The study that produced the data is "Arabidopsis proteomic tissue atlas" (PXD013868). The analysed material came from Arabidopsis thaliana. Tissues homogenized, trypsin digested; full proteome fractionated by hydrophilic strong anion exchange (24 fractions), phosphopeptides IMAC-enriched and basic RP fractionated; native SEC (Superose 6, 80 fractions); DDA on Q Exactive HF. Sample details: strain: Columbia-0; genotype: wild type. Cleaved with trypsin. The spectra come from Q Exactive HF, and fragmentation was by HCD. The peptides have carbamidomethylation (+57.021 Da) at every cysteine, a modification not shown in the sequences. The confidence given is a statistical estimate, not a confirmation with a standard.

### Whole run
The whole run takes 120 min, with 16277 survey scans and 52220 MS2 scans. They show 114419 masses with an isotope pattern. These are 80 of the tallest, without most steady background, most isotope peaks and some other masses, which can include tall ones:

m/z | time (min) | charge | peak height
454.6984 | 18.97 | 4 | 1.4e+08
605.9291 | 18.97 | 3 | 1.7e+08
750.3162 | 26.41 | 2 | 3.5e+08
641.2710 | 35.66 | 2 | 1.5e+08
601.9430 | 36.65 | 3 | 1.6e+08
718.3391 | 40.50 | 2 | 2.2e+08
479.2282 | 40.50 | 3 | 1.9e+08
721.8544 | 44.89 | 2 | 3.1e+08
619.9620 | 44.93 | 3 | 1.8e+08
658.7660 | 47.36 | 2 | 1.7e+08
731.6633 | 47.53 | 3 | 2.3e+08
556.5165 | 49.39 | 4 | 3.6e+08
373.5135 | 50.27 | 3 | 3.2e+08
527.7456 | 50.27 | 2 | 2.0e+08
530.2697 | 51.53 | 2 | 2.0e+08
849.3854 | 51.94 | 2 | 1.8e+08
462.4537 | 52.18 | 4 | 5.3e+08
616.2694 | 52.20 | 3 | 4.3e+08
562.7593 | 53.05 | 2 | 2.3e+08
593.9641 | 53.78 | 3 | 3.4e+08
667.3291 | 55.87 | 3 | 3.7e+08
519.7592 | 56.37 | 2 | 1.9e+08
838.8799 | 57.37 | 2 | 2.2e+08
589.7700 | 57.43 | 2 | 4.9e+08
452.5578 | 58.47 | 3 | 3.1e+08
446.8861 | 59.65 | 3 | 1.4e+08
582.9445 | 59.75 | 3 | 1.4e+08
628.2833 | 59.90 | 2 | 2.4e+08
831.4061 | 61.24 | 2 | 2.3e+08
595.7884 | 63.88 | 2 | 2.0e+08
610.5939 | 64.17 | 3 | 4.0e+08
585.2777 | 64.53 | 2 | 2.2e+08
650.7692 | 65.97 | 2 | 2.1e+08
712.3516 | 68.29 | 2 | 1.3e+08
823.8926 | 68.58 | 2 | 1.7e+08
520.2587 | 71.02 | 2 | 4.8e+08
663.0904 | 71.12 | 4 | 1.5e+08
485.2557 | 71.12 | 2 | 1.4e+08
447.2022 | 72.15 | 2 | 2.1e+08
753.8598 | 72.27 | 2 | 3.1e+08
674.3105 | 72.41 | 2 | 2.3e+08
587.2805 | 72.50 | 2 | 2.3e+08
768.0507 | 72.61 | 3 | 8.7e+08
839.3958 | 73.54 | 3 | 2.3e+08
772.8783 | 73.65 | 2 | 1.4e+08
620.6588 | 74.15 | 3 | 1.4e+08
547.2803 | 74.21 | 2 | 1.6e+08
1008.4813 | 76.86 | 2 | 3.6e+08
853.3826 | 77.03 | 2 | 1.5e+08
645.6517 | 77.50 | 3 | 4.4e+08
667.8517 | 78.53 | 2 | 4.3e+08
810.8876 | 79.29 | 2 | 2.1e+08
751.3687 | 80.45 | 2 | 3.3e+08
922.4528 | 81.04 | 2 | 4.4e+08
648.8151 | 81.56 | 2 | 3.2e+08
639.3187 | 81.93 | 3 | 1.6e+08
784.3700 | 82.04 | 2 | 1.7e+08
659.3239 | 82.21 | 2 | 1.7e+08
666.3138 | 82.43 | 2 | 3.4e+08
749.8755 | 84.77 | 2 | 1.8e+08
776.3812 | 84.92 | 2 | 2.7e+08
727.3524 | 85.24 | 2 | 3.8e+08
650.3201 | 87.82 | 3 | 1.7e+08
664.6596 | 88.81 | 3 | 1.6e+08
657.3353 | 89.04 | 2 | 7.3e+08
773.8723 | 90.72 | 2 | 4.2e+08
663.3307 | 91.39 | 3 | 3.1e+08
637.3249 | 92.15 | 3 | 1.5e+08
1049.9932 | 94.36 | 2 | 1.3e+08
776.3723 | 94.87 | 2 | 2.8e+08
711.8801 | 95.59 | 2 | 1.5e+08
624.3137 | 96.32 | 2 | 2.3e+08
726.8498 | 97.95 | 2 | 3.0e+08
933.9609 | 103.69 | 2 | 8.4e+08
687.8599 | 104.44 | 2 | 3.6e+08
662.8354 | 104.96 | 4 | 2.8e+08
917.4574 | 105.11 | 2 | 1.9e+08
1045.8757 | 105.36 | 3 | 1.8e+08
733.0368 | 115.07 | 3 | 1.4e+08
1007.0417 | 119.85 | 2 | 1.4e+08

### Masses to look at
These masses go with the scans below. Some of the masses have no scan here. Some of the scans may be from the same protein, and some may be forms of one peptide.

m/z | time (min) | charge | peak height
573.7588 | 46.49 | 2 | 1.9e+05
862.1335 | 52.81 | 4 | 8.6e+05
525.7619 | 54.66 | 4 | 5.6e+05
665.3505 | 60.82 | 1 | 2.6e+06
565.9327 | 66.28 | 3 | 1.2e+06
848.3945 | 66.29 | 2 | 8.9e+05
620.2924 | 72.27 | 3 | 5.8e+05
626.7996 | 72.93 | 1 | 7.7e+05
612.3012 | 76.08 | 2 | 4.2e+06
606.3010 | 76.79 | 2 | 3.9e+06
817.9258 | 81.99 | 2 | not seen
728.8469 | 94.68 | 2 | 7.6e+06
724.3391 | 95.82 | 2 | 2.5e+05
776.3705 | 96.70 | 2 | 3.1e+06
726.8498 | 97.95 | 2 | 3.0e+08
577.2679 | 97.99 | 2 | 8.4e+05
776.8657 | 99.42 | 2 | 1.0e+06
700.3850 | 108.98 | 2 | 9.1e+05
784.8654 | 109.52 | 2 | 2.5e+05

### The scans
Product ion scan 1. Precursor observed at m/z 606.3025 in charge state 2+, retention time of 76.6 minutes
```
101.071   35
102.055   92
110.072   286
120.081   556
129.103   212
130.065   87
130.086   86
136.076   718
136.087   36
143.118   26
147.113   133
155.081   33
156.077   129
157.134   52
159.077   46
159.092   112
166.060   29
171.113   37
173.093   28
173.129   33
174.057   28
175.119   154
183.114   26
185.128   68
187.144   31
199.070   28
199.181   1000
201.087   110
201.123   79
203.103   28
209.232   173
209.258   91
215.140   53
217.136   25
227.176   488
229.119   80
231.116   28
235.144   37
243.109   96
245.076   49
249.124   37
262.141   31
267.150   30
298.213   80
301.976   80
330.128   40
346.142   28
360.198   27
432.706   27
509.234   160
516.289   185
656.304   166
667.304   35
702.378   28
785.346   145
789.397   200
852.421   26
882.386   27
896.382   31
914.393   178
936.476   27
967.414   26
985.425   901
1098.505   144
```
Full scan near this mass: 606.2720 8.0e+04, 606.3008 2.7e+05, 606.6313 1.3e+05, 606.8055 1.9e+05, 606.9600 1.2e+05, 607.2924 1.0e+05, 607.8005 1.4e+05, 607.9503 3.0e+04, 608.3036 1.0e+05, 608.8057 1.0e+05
Peptide call: ILAEEFGW[Trp->Kynurenin]DK
Match probability: 90%
Protein: Elongation factor 2 (LOS1, Q9ASR1)
Assignments: imm E at 102.055; imm F at 120.081; y1-18 at 129.103; y1-17 at 130.086; y1 at 147.113; int LA-28 at 157.134; imm W at 159.092; int AE-28 at 173.093; int LA at 185.128; a2 at 199.181; int AE at 201.087; b2 at 227.176; y2 at 262.141; b3 at 298.213; int AEE at 330.128; y4 at 509.234; y5 at 656.304; y6 at 785.346; y7-18 at 896.382; y7 at 914.393; y8-18 at 967.414; y8 at 985.425; y9 at 1098.505

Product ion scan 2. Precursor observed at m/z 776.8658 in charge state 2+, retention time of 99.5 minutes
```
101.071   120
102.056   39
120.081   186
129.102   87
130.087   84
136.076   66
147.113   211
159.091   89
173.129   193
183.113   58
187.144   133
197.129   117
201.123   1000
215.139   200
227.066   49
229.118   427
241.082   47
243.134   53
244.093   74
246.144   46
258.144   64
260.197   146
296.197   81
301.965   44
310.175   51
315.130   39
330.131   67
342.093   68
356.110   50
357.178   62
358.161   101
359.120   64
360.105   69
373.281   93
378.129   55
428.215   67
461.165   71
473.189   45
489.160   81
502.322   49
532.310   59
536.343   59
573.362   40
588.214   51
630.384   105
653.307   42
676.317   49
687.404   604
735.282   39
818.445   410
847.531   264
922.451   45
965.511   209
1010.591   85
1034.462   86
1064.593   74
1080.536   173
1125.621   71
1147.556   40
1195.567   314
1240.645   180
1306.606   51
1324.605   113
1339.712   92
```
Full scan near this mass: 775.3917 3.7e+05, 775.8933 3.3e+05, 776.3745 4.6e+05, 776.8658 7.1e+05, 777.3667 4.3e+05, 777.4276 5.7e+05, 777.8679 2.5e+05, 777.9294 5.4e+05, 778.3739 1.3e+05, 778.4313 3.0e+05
Peptide call: DLQ[Deamidated]DDFMGGAEIIK
Match probability: 99%
Protein: Elongation factor 2 (LOS1, Q9ASR1)
Assignments: imm E at 102.056; imm F at 120.081; y1-18 at 129.102; y1-17 at 130.087; y1 at 147.113; a2 at 201.123; int LQ[Deamidated]-28 at 215.139; b2 at 229.118; int LQ[Deamidated] at 243.134; y2 at 260.197; int GGAE at 315.130; b3 at 358.161; int Q[Deamidated]DD at 360.105; y3 at 373.281; int DDF at 378.129; b4 at 473.189; y4 at 502.322; y5 at 573.362; b5 at 588.214; y6 at 630.384; y7 at 687.404; b6 at 735.282; y8 at 818.445; y9 at 965.511; y10 at 1080.536; y11 at 1195.567; y12-18 at 1306.606; y12 at 1324.605

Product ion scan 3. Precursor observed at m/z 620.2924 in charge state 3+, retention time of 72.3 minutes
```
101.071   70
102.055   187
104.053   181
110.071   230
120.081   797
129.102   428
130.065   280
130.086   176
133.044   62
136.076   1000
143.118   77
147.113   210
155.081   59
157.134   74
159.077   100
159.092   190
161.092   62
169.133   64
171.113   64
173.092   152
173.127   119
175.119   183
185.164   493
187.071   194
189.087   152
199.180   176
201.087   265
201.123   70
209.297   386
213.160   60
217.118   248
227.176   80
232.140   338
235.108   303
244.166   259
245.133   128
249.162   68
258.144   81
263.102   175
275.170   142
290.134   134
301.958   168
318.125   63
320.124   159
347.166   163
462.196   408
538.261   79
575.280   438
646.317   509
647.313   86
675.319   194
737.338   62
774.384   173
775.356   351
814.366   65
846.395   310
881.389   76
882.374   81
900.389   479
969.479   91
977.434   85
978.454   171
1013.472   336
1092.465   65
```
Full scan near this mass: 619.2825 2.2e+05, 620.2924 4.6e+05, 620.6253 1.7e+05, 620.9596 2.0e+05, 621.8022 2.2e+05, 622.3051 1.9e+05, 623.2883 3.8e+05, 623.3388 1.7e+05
Peptide call: EARPMEEGLAEAIDDGR
Match probability: 99%
Protein: Elongation factor 2 (LOS1, Q9ASR1)
Assignments: a1 at 102.055; imm M at 104.053; a2 at 173.092; y1 at 175.119; b2 at 201.087; y2 at 232.140; y3 at 347.166; y4 at 462.196; y5 at 575.280; y6 at 646.317; y7 at 775.356; b15(2+) at 814.366; y8 at 846.395; b8-18 at 882.374; b8 at 900.389; b9 at 1013.472

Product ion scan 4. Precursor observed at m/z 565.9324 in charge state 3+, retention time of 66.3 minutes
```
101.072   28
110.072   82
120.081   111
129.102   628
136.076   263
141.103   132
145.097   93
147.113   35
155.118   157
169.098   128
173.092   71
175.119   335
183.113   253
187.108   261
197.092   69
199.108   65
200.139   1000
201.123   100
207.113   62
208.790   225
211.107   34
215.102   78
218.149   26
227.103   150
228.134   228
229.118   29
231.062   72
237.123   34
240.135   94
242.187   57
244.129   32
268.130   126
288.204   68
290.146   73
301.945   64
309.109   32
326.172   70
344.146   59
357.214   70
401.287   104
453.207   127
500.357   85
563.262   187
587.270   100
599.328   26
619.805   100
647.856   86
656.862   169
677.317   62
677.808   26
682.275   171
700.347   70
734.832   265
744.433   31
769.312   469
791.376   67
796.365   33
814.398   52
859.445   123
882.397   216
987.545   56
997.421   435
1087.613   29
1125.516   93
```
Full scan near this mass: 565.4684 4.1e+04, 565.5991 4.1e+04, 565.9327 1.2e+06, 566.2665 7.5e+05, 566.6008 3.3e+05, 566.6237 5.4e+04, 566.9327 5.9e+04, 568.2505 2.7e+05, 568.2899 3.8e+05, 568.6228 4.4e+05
Peptide call: NLDDIKDISDNYDR
Match probability: 99%
Protein: Probable protein S-acyltransferase 3 (PAT03, Q5PNZ1)
Assignments: imm Y at 136.076; y1 at 175.119; int IS-18 at 183.113; a2 at 200.139; int IS at 201.123; b2-17 at 211.107; b2 at 228.134; int LD at 229.118; int DD at 231.062; int IK at 242.187; int KD at 244.129; y2 at 290.146; int LDD at 344.146; int DIK at 357.214; y3 at 453.207; y9(2+) at 563.262; y10(2+) at 619.805; y11(2+) at 677.317; y5 at 682.275; y12(2+) at 734.832; y6 at 769.312; y13(2+) at 791.376; b7 at 814.398; y7 at 882.397; y8 at 997.421; y9 at 1125.516

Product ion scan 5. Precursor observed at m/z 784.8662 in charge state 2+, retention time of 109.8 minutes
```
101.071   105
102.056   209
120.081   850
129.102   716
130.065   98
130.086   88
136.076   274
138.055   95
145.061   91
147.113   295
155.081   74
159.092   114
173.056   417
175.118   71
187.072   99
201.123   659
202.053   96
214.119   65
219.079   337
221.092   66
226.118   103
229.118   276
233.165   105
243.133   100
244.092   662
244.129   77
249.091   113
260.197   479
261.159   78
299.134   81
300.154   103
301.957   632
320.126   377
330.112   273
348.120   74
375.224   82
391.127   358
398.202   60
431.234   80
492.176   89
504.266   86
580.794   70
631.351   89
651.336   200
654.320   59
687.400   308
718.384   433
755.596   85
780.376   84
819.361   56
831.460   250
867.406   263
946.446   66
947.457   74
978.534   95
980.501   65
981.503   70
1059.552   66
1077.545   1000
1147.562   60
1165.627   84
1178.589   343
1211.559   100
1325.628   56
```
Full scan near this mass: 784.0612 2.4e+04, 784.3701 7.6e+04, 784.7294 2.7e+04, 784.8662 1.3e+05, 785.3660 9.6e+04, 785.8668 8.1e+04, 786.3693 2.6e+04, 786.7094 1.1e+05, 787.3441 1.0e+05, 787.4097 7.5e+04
Peptide call: [Carbamyl]-EAM[Oxidation]TPLSEFEDKL
Match probability: 90%
Protein: Elongation factor 2 (LOS1, Q9ASR1)
Assignments: imm E at 102.056; imm F at 120.081; a1 at 145.061; b1 at 173.056; int LS at 201.123; int AM[Oxidation] at 219.079; b2 at 244.092; int DK at 244.129; int M[Oxidation]T at 249.091; y2 at 260.197; int AM[Oxidation]T at 320.126; y3 at 375.224; b3 at 391.127; b4 at 492.176; y4 at 504.266; y10-18(2+) at 580.794; y5 at 651.336; y6 at 780.376; y7 at 867.406; y8 at 980.501; y8 13C at 981.503; y9 at 1077.545; y10 at 1178.589; y11 at 1325.628

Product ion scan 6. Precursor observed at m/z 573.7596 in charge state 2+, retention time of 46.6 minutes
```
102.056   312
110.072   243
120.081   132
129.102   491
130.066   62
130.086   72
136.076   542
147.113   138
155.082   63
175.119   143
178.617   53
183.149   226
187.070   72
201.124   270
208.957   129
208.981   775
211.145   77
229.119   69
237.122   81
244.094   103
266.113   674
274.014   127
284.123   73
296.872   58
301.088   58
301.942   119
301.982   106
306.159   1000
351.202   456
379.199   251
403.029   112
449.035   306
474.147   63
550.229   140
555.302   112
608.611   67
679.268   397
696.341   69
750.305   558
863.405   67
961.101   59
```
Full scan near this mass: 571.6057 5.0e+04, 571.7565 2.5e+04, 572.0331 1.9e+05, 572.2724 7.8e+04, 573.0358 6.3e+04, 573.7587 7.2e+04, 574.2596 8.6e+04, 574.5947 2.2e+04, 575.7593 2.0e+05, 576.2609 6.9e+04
Peptide call: EGPLAEEN[Deamidated]MR
Match probability: 99%
Protein: Elongation factor 2 (LOS1, Q9ASR1)
Assignments: a1 at 102.056; int GP at 155.082; y1 at 175.119; int PL-28 at 183.149; b2 at 187.070; int PL at 211.145; b3-18 at 266.113; b3 at 284.123; y2 at 306.159; b4-18 at 379.199; y4 at 550.229; y5 at 679.268; y6 at 750.305; y7 at 863.405

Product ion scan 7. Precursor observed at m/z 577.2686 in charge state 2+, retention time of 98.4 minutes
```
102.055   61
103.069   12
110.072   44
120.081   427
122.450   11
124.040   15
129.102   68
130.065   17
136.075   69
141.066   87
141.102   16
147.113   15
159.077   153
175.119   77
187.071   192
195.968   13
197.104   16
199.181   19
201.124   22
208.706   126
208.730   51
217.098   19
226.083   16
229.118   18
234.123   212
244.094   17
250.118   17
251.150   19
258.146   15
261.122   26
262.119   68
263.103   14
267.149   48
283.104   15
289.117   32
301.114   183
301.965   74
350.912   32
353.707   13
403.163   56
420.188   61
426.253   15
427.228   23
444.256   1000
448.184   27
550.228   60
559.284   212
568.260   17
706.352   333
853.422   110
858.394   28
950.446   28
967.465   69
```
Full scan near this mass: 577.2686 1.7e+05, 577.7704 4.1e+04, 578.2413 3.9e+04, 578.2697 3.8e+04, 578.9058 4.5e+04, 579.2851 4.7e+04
Peptide call: GENFFDPATR
Match probability: 99%
Protein: Elongation factor 2 (LOS1, Q9ASR1)
Assignments: imm E at 102.055; imm F at 120.081; a2 at 159.077; y1 at 175.119; b2 at 187.071; int EN-18 at 226.083; int NF-28 at 234.123; int EN at 244.094; int NF at 262.119; int FD at 263.103; b3-18 at 283.104; b3 at 301.114; a4 at 420.188; y4-17 at 427.228; y4 at 444.256; b4 at 448.184; y5 at 559.284; parent-18(2+) at 568.260; y6 at 706.352; y7 at 853.422; y8-17 at 950.446; y8 at 967.465

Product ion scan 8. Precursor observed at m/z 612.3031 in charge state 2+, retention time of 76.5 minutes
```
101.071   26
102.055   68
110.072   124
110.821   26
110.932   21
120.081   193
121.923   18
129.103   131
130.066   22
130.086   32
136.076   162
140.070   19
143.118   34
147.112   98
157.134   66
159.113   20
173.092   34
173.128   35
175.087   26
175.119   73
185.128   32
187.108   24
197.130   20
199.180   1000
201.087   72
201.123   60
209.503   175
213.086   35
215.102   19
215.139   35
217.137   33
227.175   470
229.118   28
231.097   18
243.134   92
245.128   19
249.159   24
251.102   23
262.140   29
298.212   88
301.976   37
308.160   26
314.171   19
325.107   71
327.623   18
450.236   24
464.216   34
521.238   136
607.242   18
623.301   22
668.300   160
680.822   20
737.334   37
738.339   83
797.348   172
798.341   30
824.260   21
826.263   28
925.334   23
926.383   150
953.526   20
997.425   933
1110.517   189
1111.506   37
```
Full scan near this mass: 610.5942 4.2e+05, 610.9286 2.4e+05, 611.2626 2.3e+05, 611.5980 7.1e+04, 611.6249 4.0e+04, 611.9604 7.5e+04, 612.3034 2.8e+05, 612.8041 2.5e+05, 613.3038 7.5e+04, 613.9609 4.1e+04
Against scan 1, the neutral mass is about 12.00 Da heavier. The peaks in common include that scan's b2, b3, y1 and y2. Shifted by that mass: that scan's y4 to 521.238, y5 to 668.300, y6 to 797.348, y7 to 926.383, y8 to 997.425.
Peptide call: ILAEEFGW[Oxidation]DK
Match probability: 90%
Protein: Elongation factor 2 (LOS1, Q9ASR1)
Assignments: imm E at 102.055; imm F at 120.081; y1-18 at 129.103; y1-17 at 130.086; y1 at 147.112; int LA-28 at 157.134; int AE-28 at 173.092; int LA at 185.128; a2 at 199.180; int AE at 201.087; b2 at 227.175; y2 at 262.140; b3 at 298.212; int LAE at 314.171; y3 at 464.216; y4 at 521.238; y5 at 668.300; y6 at 797.348; y7 at 926.383; y8 at 997.425; y9 at 1110.517

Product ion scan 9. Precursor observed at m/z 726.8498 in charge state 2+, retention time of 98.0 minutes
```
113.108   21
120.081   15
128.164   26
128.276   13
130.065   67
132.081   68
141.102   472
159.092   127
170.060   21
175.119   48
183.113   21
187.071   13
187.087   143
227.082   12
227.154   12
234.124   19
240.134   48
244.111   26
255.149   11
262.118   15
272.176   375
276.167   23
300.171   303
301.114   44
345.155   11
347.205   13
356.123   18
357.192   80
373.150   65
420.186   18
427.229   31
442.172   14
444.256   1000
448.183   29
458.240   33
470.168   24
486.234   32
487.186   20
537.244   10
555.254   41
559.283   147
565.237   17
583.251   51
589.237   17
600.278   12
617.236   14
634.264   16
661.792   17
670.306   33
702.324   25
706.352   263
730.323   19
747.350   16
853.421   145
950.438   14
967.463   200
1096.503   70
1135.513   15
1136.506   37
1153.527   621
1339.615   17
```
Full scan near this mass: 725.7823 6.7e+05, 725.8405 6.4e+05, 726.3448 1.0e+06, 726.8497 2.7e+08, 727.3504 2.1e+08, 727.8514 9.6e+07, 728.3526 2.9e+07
Against scan 7, the neutral mass is about 299.16 Da heavier. The peaks in common include scan 7's y1, y4, y5, y6, y7 and y8. Moved by the same mass: that scan's b2 to 486.234 (b4 here), b3 to 600.278 (b5 here), b4 to 747.350 (b6 here).
Peptide call: LWGENFFDPATR
Match probability: 99%
Protein: Elongation factor 2 (LOS1, Q9ASR1)
Assignments: imm F at 120.081; imm W at 159.092; y1 at 175.119; int GE at 187.071; int NF-28 at 234.124; int NF at 262.118; a2 at 272.176; y2 at 276.167; b2 at 300.171; int GEN at 301.114; y3 at 347.205; b3 at 357.192; int WGE at 373.150; y4-17 at 427.229; y4 at 444.256; int GENF at 448.183; a4 at 458.240; b4 at 486.234; y5 at 559.283; b5-17 at 583.251; b5 at 600.278; y11-17(2+) at 661.792; y11(2+) at 670.306; y6 at 706.352; b6-17 at 730.323; b6 at 747.350; y7 at 853.421; y8-17 at 950.438; y8 at 967.463; y9 at 1096.503; y10-18 at 1135.513; y10-17 at 1136.506; y10 at 1153.527; y11 at 1339.615

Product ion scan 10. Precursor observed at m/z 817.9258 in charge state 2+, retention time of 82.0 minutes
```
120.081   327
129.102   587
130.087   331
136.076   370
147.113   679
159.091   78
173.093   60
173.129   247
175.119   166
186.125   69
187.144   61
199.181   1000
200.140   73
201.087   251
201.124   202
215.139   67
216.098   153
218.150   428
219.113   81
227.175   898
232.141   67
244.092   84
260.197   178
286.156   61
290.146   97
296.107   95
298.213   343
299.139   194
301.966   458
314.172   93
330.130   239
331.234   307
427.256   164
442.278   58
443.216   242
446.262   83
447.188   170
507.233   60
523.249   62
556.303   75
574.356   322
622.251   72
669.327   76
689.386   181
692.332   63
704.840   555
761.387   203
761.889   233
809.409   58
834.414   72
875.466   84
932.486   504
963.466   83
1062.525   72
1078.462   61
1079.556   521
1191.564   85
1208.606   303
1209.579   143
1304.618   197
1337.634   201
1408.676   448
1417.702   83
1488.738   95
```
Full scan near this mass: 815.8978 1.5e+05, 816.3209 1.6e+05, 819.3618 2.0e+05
Against scan 8, the neutral mass is about 411.25 Da heavier. Recurring here: scan 8's b2, b3 and y1. Moved by the same mass: scan 8's y3 to 875.466 (y7 here), y4 to 932.486 (y8 here), y5 to 1079.556 (y9 here), y6 to 1208.606 (y10 here), y7 to 1337.634 (y11 here).
Peptide call: ILAEEFGWDKDLAK
Match probability: 99%
Protein: Elongation factor 2 (LOS1, Q9ASR1)
Assignments: imm F at 120.081; y1-18 at 129.102; y1-17 at 130.087; y1 at 147.113; imm W at 159.091; int AE-28 at 173.093; a2 at 199.181; y2-18 at 200.140; int AE at 201.087; y2-17 at 201.124; y2 at 218.150; b2 at 227.175; b3 at 298.213; int LAE at 314.172; int AEE at 330.130; y3 at 331.234; b4 at 427.256; int LAEE at 443.216; y4 at 446.262; b5 at 556.303; y5 at 574.356; y11(2+) at 669.327; y6 at 689.386; y12(2+) at 704.840; y13(2+) at 761.387; y13(2+) 13C at 761.889; parent-17(2+) at 809.409; y7 at 875.466; y8 at 932.486; y9-17 at 1062.525; y9 at 1079.556; y10-17 at 1191.564; y10 at 1208.606; b11 at 1304.618; y11 at 1337.634; y12 at 1408.676; b12 at 1417.702; b13 at 1488.738

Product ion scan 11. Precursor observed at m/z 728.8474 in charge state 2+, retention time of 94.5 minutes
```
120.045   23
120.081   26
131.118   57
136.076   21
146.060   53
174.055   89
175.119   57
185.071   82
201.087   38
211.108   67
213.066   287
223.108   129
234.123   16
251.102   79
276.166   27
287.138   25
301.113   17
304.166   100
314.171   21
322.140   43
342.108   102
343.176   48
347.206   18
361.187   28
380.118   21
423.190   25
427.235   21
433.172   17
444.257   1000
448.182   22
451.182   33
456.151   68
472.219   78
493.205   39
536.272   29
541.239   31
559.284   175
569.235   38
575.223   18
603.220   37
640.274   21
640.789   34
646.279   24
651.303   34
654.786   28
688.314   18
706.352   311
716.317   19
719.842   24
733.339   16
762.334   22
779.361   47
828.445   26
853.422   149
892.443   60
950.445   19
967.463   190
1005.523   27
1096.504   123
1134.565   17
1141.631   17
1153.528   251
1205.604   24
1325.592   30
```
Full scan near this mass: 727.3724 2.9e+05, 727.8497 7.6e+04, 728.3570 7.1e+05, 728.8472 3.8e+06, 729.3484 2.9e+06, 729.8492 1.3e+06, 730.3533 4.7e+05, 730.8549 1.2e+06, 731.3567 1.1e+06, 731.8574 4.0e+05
Compared with scan 9, this peptide measures about 4.00 Da heavier. Shared peaks include that scan's y3, y4, y5, y6, y7, y8, y9 and y10. Shifted by that mass: scan 9's b2 to 304.166, b3 to 361.187.
Peptide call: LW[Trp->Kynurenin]GENFFDPATR
Match probability: 90%
Protein: Elongation factor 2 (LOS1, Q9ASR1)
Assignments: imm F at 120.081; y1 at 175.119; y2 at 276.166; int GEN at 301.113; b2 at 304.166; b3-18 at 343.176; y3 at 347.206; b3 at 361.187; y4 at 444.257; int GENF at 448.182; b4-18 at 472.219; y5 at 559.284; y6 at 706.352; parent-18(2+) at 719.842; y7 at 853.422; y8-17 at 950.445; y8 at 967.463; y9 at 1096.504; y10 at 1153.528; y11-18 at 1325.592

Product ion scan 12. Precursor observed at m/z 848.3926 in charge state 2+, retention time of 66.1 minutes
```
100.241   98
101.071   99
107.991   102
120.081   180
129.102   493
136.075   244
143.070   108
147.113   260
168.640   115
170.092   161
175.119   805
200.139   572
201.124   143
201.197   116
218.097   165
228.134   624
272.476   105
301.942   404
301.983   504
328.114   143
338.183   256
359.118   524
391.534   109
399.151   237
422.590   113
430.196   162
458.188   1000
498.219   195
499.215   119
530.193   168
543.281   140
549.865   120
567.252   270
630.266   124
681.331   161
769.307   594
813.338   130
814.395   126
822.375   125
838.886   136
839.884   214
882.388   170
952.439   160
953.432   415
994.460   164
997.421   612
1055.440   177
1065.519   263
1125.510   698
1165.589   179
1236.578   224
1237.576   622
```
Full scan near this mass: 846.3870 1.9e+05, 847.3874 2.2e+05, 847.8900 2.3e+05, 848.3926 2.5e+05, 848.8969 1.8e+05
Same neutral mass as scan 4, at another charge and at about the same time. The peaks in common include scan 4's b2, b7, y1, y6, y7, y8 and y9.
Peptide call: NLDDIKDISDNYDR
Match probability: 99%
Protein: Probable protein S-acyltransferase 3 (PAT03, Q5PNZ1)
Assignments: imm Y at 136.075; y1 at 175.119; a2 at 200.139; int IS at 201.124; b2 at 228.134; a4 at 430.196; b4 at 458.188; y8(2+) at 499.215; y4 at 567.252; y6 at 769.307; b7 at 814.395; parent-17(2+) at 839.884; y7 at 882.388; y8 at 997.421; y9 at 1125.510

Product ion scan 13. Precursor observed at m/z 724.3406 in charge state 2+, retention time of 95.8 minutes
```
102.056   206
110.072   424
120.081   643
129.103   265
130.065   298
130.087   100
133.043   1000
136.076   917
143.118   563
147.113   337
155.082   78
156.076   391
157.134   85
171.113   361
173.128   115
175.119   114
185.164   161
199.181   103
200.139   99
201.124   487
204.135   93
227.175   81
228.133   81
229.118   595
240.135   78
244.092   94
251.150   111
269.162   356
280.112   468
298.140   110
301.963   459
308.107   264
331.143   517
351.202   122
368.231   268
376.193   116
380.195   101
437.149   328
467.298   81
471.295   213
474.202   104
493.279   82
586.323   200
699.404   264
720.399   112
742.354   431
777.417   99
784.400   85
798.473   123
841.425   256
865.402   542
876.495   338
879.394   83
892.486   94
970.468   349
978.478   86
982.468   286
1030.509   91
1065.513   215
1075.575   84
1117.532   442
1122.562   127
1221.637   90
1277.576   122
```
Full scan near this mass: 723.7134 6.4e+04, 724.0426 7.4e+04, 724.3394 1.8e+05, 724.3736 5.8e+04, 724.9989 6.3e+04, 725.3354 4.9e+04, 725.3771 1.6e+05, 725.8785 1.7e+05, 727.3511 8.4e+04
Peptide call: GICFEVCDVVLH
Match probability: 99%
Protein: Elongation factor 2 (LOS1, Q9ASR1)
Assignments: imm E at 102.056; imm H at 110.072; imm F at 120.081; imm C(cam) at 133.043; a2 at 143.118; y1 at 156.076; b2 at 171.113; y2-18 at 251.150; y2 at 269.162; b3 at 331.143; y3 at 368.231; int CFE at 437.149; y4 at 467.298; int VCDV at 474.202; y6 at 742.354; y7 at 841.425; y8 at 970.468; y9 at 1117.532; y10 at 1277.576

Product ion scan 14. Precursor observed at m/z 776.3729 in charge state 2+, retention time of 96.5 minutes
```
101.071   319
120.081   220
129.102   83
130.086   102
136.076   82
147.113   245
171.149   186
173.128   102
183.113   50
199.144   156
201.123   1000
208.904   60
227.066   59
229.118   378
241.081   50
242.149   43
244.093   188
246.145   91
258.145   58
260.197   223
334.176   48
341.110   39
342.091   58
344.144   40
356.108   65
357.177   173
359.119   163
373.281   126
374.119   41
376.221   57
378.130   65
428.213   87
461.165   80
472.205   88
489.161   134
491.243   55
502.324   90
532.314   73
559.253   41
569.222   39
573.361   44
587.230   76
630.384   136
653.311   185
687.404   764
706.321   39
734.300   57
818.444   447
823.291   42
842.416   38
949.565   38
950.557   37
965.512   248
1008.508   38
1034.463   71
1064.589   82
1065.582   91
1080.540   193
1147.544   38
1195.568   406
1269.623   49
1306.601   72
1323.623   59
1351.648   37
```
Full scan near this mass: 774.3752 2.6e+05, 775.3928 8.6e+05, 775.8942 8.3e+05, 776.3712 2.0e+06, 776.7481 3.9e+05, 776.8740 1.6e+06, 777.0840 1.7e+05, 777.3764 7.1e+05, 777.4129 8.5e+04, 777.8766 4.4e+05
Relative to scan 2, the neutral mass is about 0.99 Da lighter. Recurring here: scan 2's y4, y5, y6, y7, y8, y9, y10 and y11. Moved by the same mass: scan 2's b3 to 357.177, b4 to 472.205, b5 to 587.230, b6 to 734.300, y12 to 1323.623.
Peptide call: DLQDDFMGGAEIIK
Match probability: 99%
Protein: Elongation factor 2 (LOS1, Q9ASR1)
Assignments: imm Q at 101.071; imm F at 120.081; y1-18 at 129.102; y1-17 at 130.086; y1 at 147.113; a2 at 201.123; b2 at 229.118; int LQ at 242.149; int QD at 244.093; y2 at 260.197; b3 at 357.177; int QDD at 359.119; y3 at 373.281; int DDF at 378.130; b4 at 472.205; y4 at 502.324; b5-18 at 569.222; y5 at 573.361; b5 at 587.230; y6 at 630.384; y12-18(2+) at 653.311; y7 at 687.404; b6 at 734.300; y8 at 818.444; y9 at 965.512; y10 at 1080.540; y11 at 1195.568; y12-17 at 1306.601; y12 at 1323.623

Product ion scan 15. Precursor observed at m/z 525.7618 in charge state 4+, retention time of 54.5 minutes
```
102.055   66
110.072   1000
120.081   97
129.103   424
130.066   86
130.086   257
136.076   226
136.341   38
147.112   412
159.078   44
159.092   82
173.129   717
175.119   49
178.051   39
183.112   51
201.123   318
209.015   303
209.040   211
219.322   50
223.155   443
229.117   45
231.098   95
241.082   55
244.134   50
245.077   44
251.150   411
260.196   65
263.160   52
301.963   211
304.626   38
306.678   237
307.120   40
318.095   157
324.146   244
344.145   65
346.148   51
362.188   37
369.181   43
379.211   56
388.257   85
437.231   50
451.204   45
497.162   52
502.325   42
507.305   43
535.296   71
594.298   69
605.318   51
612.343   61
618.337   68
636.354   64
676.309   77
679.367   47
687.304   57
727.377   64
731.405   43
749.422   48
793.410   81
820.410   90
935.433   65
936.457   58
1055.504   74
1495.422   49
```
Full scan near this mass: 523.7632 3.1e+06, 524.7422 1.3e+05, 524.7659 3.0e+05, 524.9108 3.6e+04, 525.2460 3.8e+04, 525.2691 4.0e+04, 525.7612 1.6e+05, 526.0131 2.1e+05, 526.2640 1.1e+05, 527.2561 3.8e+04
Peptide call: HIQGVTIHDGEWDSHGAIK
Match probability: 99%
Protein: MLP-like protein 328 (MLP328, Q9ZVF3)
Assignments: imm E at 102.055; imm H at 110.072; y1-18 at 129.103; y1-17 at 130.086; y1 at 147.112; imm W at 159.092; int VT-28 at 173.129; int VT-18 at 183.112; int VT at 201.123; a2 at 223.155; b2 at 251.150; y2 at 260.196; y5(2+) at 263.160; y6(2+) at 306.678; b3-17 at 362.188; b3 at 379.211; y4 at 388.257; y12(3+) at 451.204; a5 at 507.305; b5 at 535.296; b11(2+) at 594.298; y6 at 612.343; b6-18 at 618.337; b6 at 636.354; y12(2+) at 676.309; y7 at 727.377; b7 at 749.422

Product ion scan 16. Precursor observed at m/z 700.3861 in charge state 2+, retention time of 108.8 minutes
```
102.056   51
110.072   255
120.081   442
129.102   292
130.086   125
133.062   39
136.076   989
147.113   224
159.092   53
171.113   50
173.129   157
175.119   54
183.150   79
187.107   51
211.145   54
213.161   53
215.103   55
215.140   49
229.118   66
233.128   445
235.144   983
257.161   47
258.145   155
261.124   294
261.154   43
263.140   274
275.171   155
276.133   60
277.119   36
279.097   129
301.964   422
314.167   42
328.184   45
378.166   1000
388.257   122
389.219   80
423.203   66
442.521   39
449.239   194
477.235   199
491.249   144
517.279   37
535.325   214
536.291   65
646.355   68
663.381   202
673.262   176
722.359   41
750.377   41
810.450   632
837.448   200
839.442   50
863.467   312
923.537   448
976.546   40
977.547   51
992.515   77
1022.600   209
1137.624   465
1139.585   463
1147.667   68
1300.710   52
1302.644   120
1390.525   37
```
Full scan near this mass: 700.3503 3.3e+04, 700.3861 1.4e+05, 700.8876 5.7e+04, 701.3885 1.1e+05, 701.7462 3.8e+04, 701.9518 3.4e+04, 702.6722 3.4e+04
Peptide call: VYDVIFQFIQK
Match probability: 99%
Protein: MLP-like protein 328 (MLP328, Q9ZVF3)
Assignments: imm F at 120.081; y1-18 at 129.102; y1-17 at 130.086; imm Y at 136.076; y1 at 147.113; int DV-28 at 187.107; int VI at 213.161; int DV at 215.103; a2 at 235.144; y2-18 at 257.161; y2-17 at 258.145; b2 at 263.140; y2 at 275.171; int FQ at 276.133; int YD at 279.097; b3 at 378.166; y3 at 388.257; int IFQ at 389.219; int FQF at 423.203; a4 at 449.239; b4 at 477.235; int YDVI at 491.249; int QFIQ at 517.279; y4 at 535.325; int IFQF at 536.291; y5-17 at 646.355; y5 at 663.381; y6 at 810.450; y7 at 923.537; y8 at 1022.600; y9 at 1137.624; y10 at 1300.710

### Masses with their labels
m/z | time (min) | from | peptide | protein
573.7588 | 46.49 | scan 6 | EGPLAEEN[Deamidated]MR | LOS1
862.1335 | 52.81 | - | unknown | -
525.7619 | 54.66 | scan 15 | HIQGVTIHDGEWDSHGAIK | MLP328
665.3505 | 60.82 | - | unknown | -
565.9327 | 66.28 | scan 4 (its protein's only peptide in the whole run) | NLDDIKDISDNYDR | PAT03 (rests on one peptide)
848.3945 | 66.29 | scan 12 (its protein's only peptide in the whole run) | NLDDIKDISDNYDR | PAT03 (rests on one peptide)
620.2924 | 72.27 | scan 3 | EARPMEEGLAEAIDDGR | LOS1
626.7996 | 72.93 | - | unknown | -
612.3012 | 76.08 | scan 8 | ILAEEFGW[Oxidation]DK | LOS1
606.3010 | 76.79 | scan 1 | ILAEEFGW[Trp->Kynurenin]DK | LOS1
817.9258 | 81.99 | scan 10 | ILAEEFGWDKDLAK | LOS1
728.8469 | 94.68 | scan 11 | LW[Trp->Kynurenin]GENFFDPATR | LOS1
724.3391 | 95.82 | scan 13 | GICFEVCDVVLH | LOS1
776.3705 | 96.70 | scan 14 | DLQDDFMGGAEIIK | LOS1
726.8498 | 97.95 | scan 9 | LWGENFFDPATR | LOS1
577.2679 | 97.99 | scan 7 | GENFFDPATR | LOS1
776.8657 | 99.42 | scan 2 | DLQ[Deamidated]DDFMGGAEIIK | LOS1
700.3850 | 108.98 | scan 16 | VYDVIFQFIQK | MLP328
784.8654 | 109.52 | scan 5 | [Carbamyl]-EAM[Oxidation]TPLSEFEDKL | LOS1

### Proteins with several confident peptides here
- Scans 1, 2, 3, 5, 6, 7, 8, 9, 10, 11, 13 and 14: 9 peptides of Elongation factor 2 (LOS1, Q9ASR1). These scans cover residues 244-255, 544-557, 590-606, 619-632, 674-695 and 831-843 of its 843 residues.
- Scans 15 and 16: 2 peptides of MLP-like protein 328 (MLP328, Q9ZVF3). These scans cover residues 38-56 and 97-107 of its 151 residues.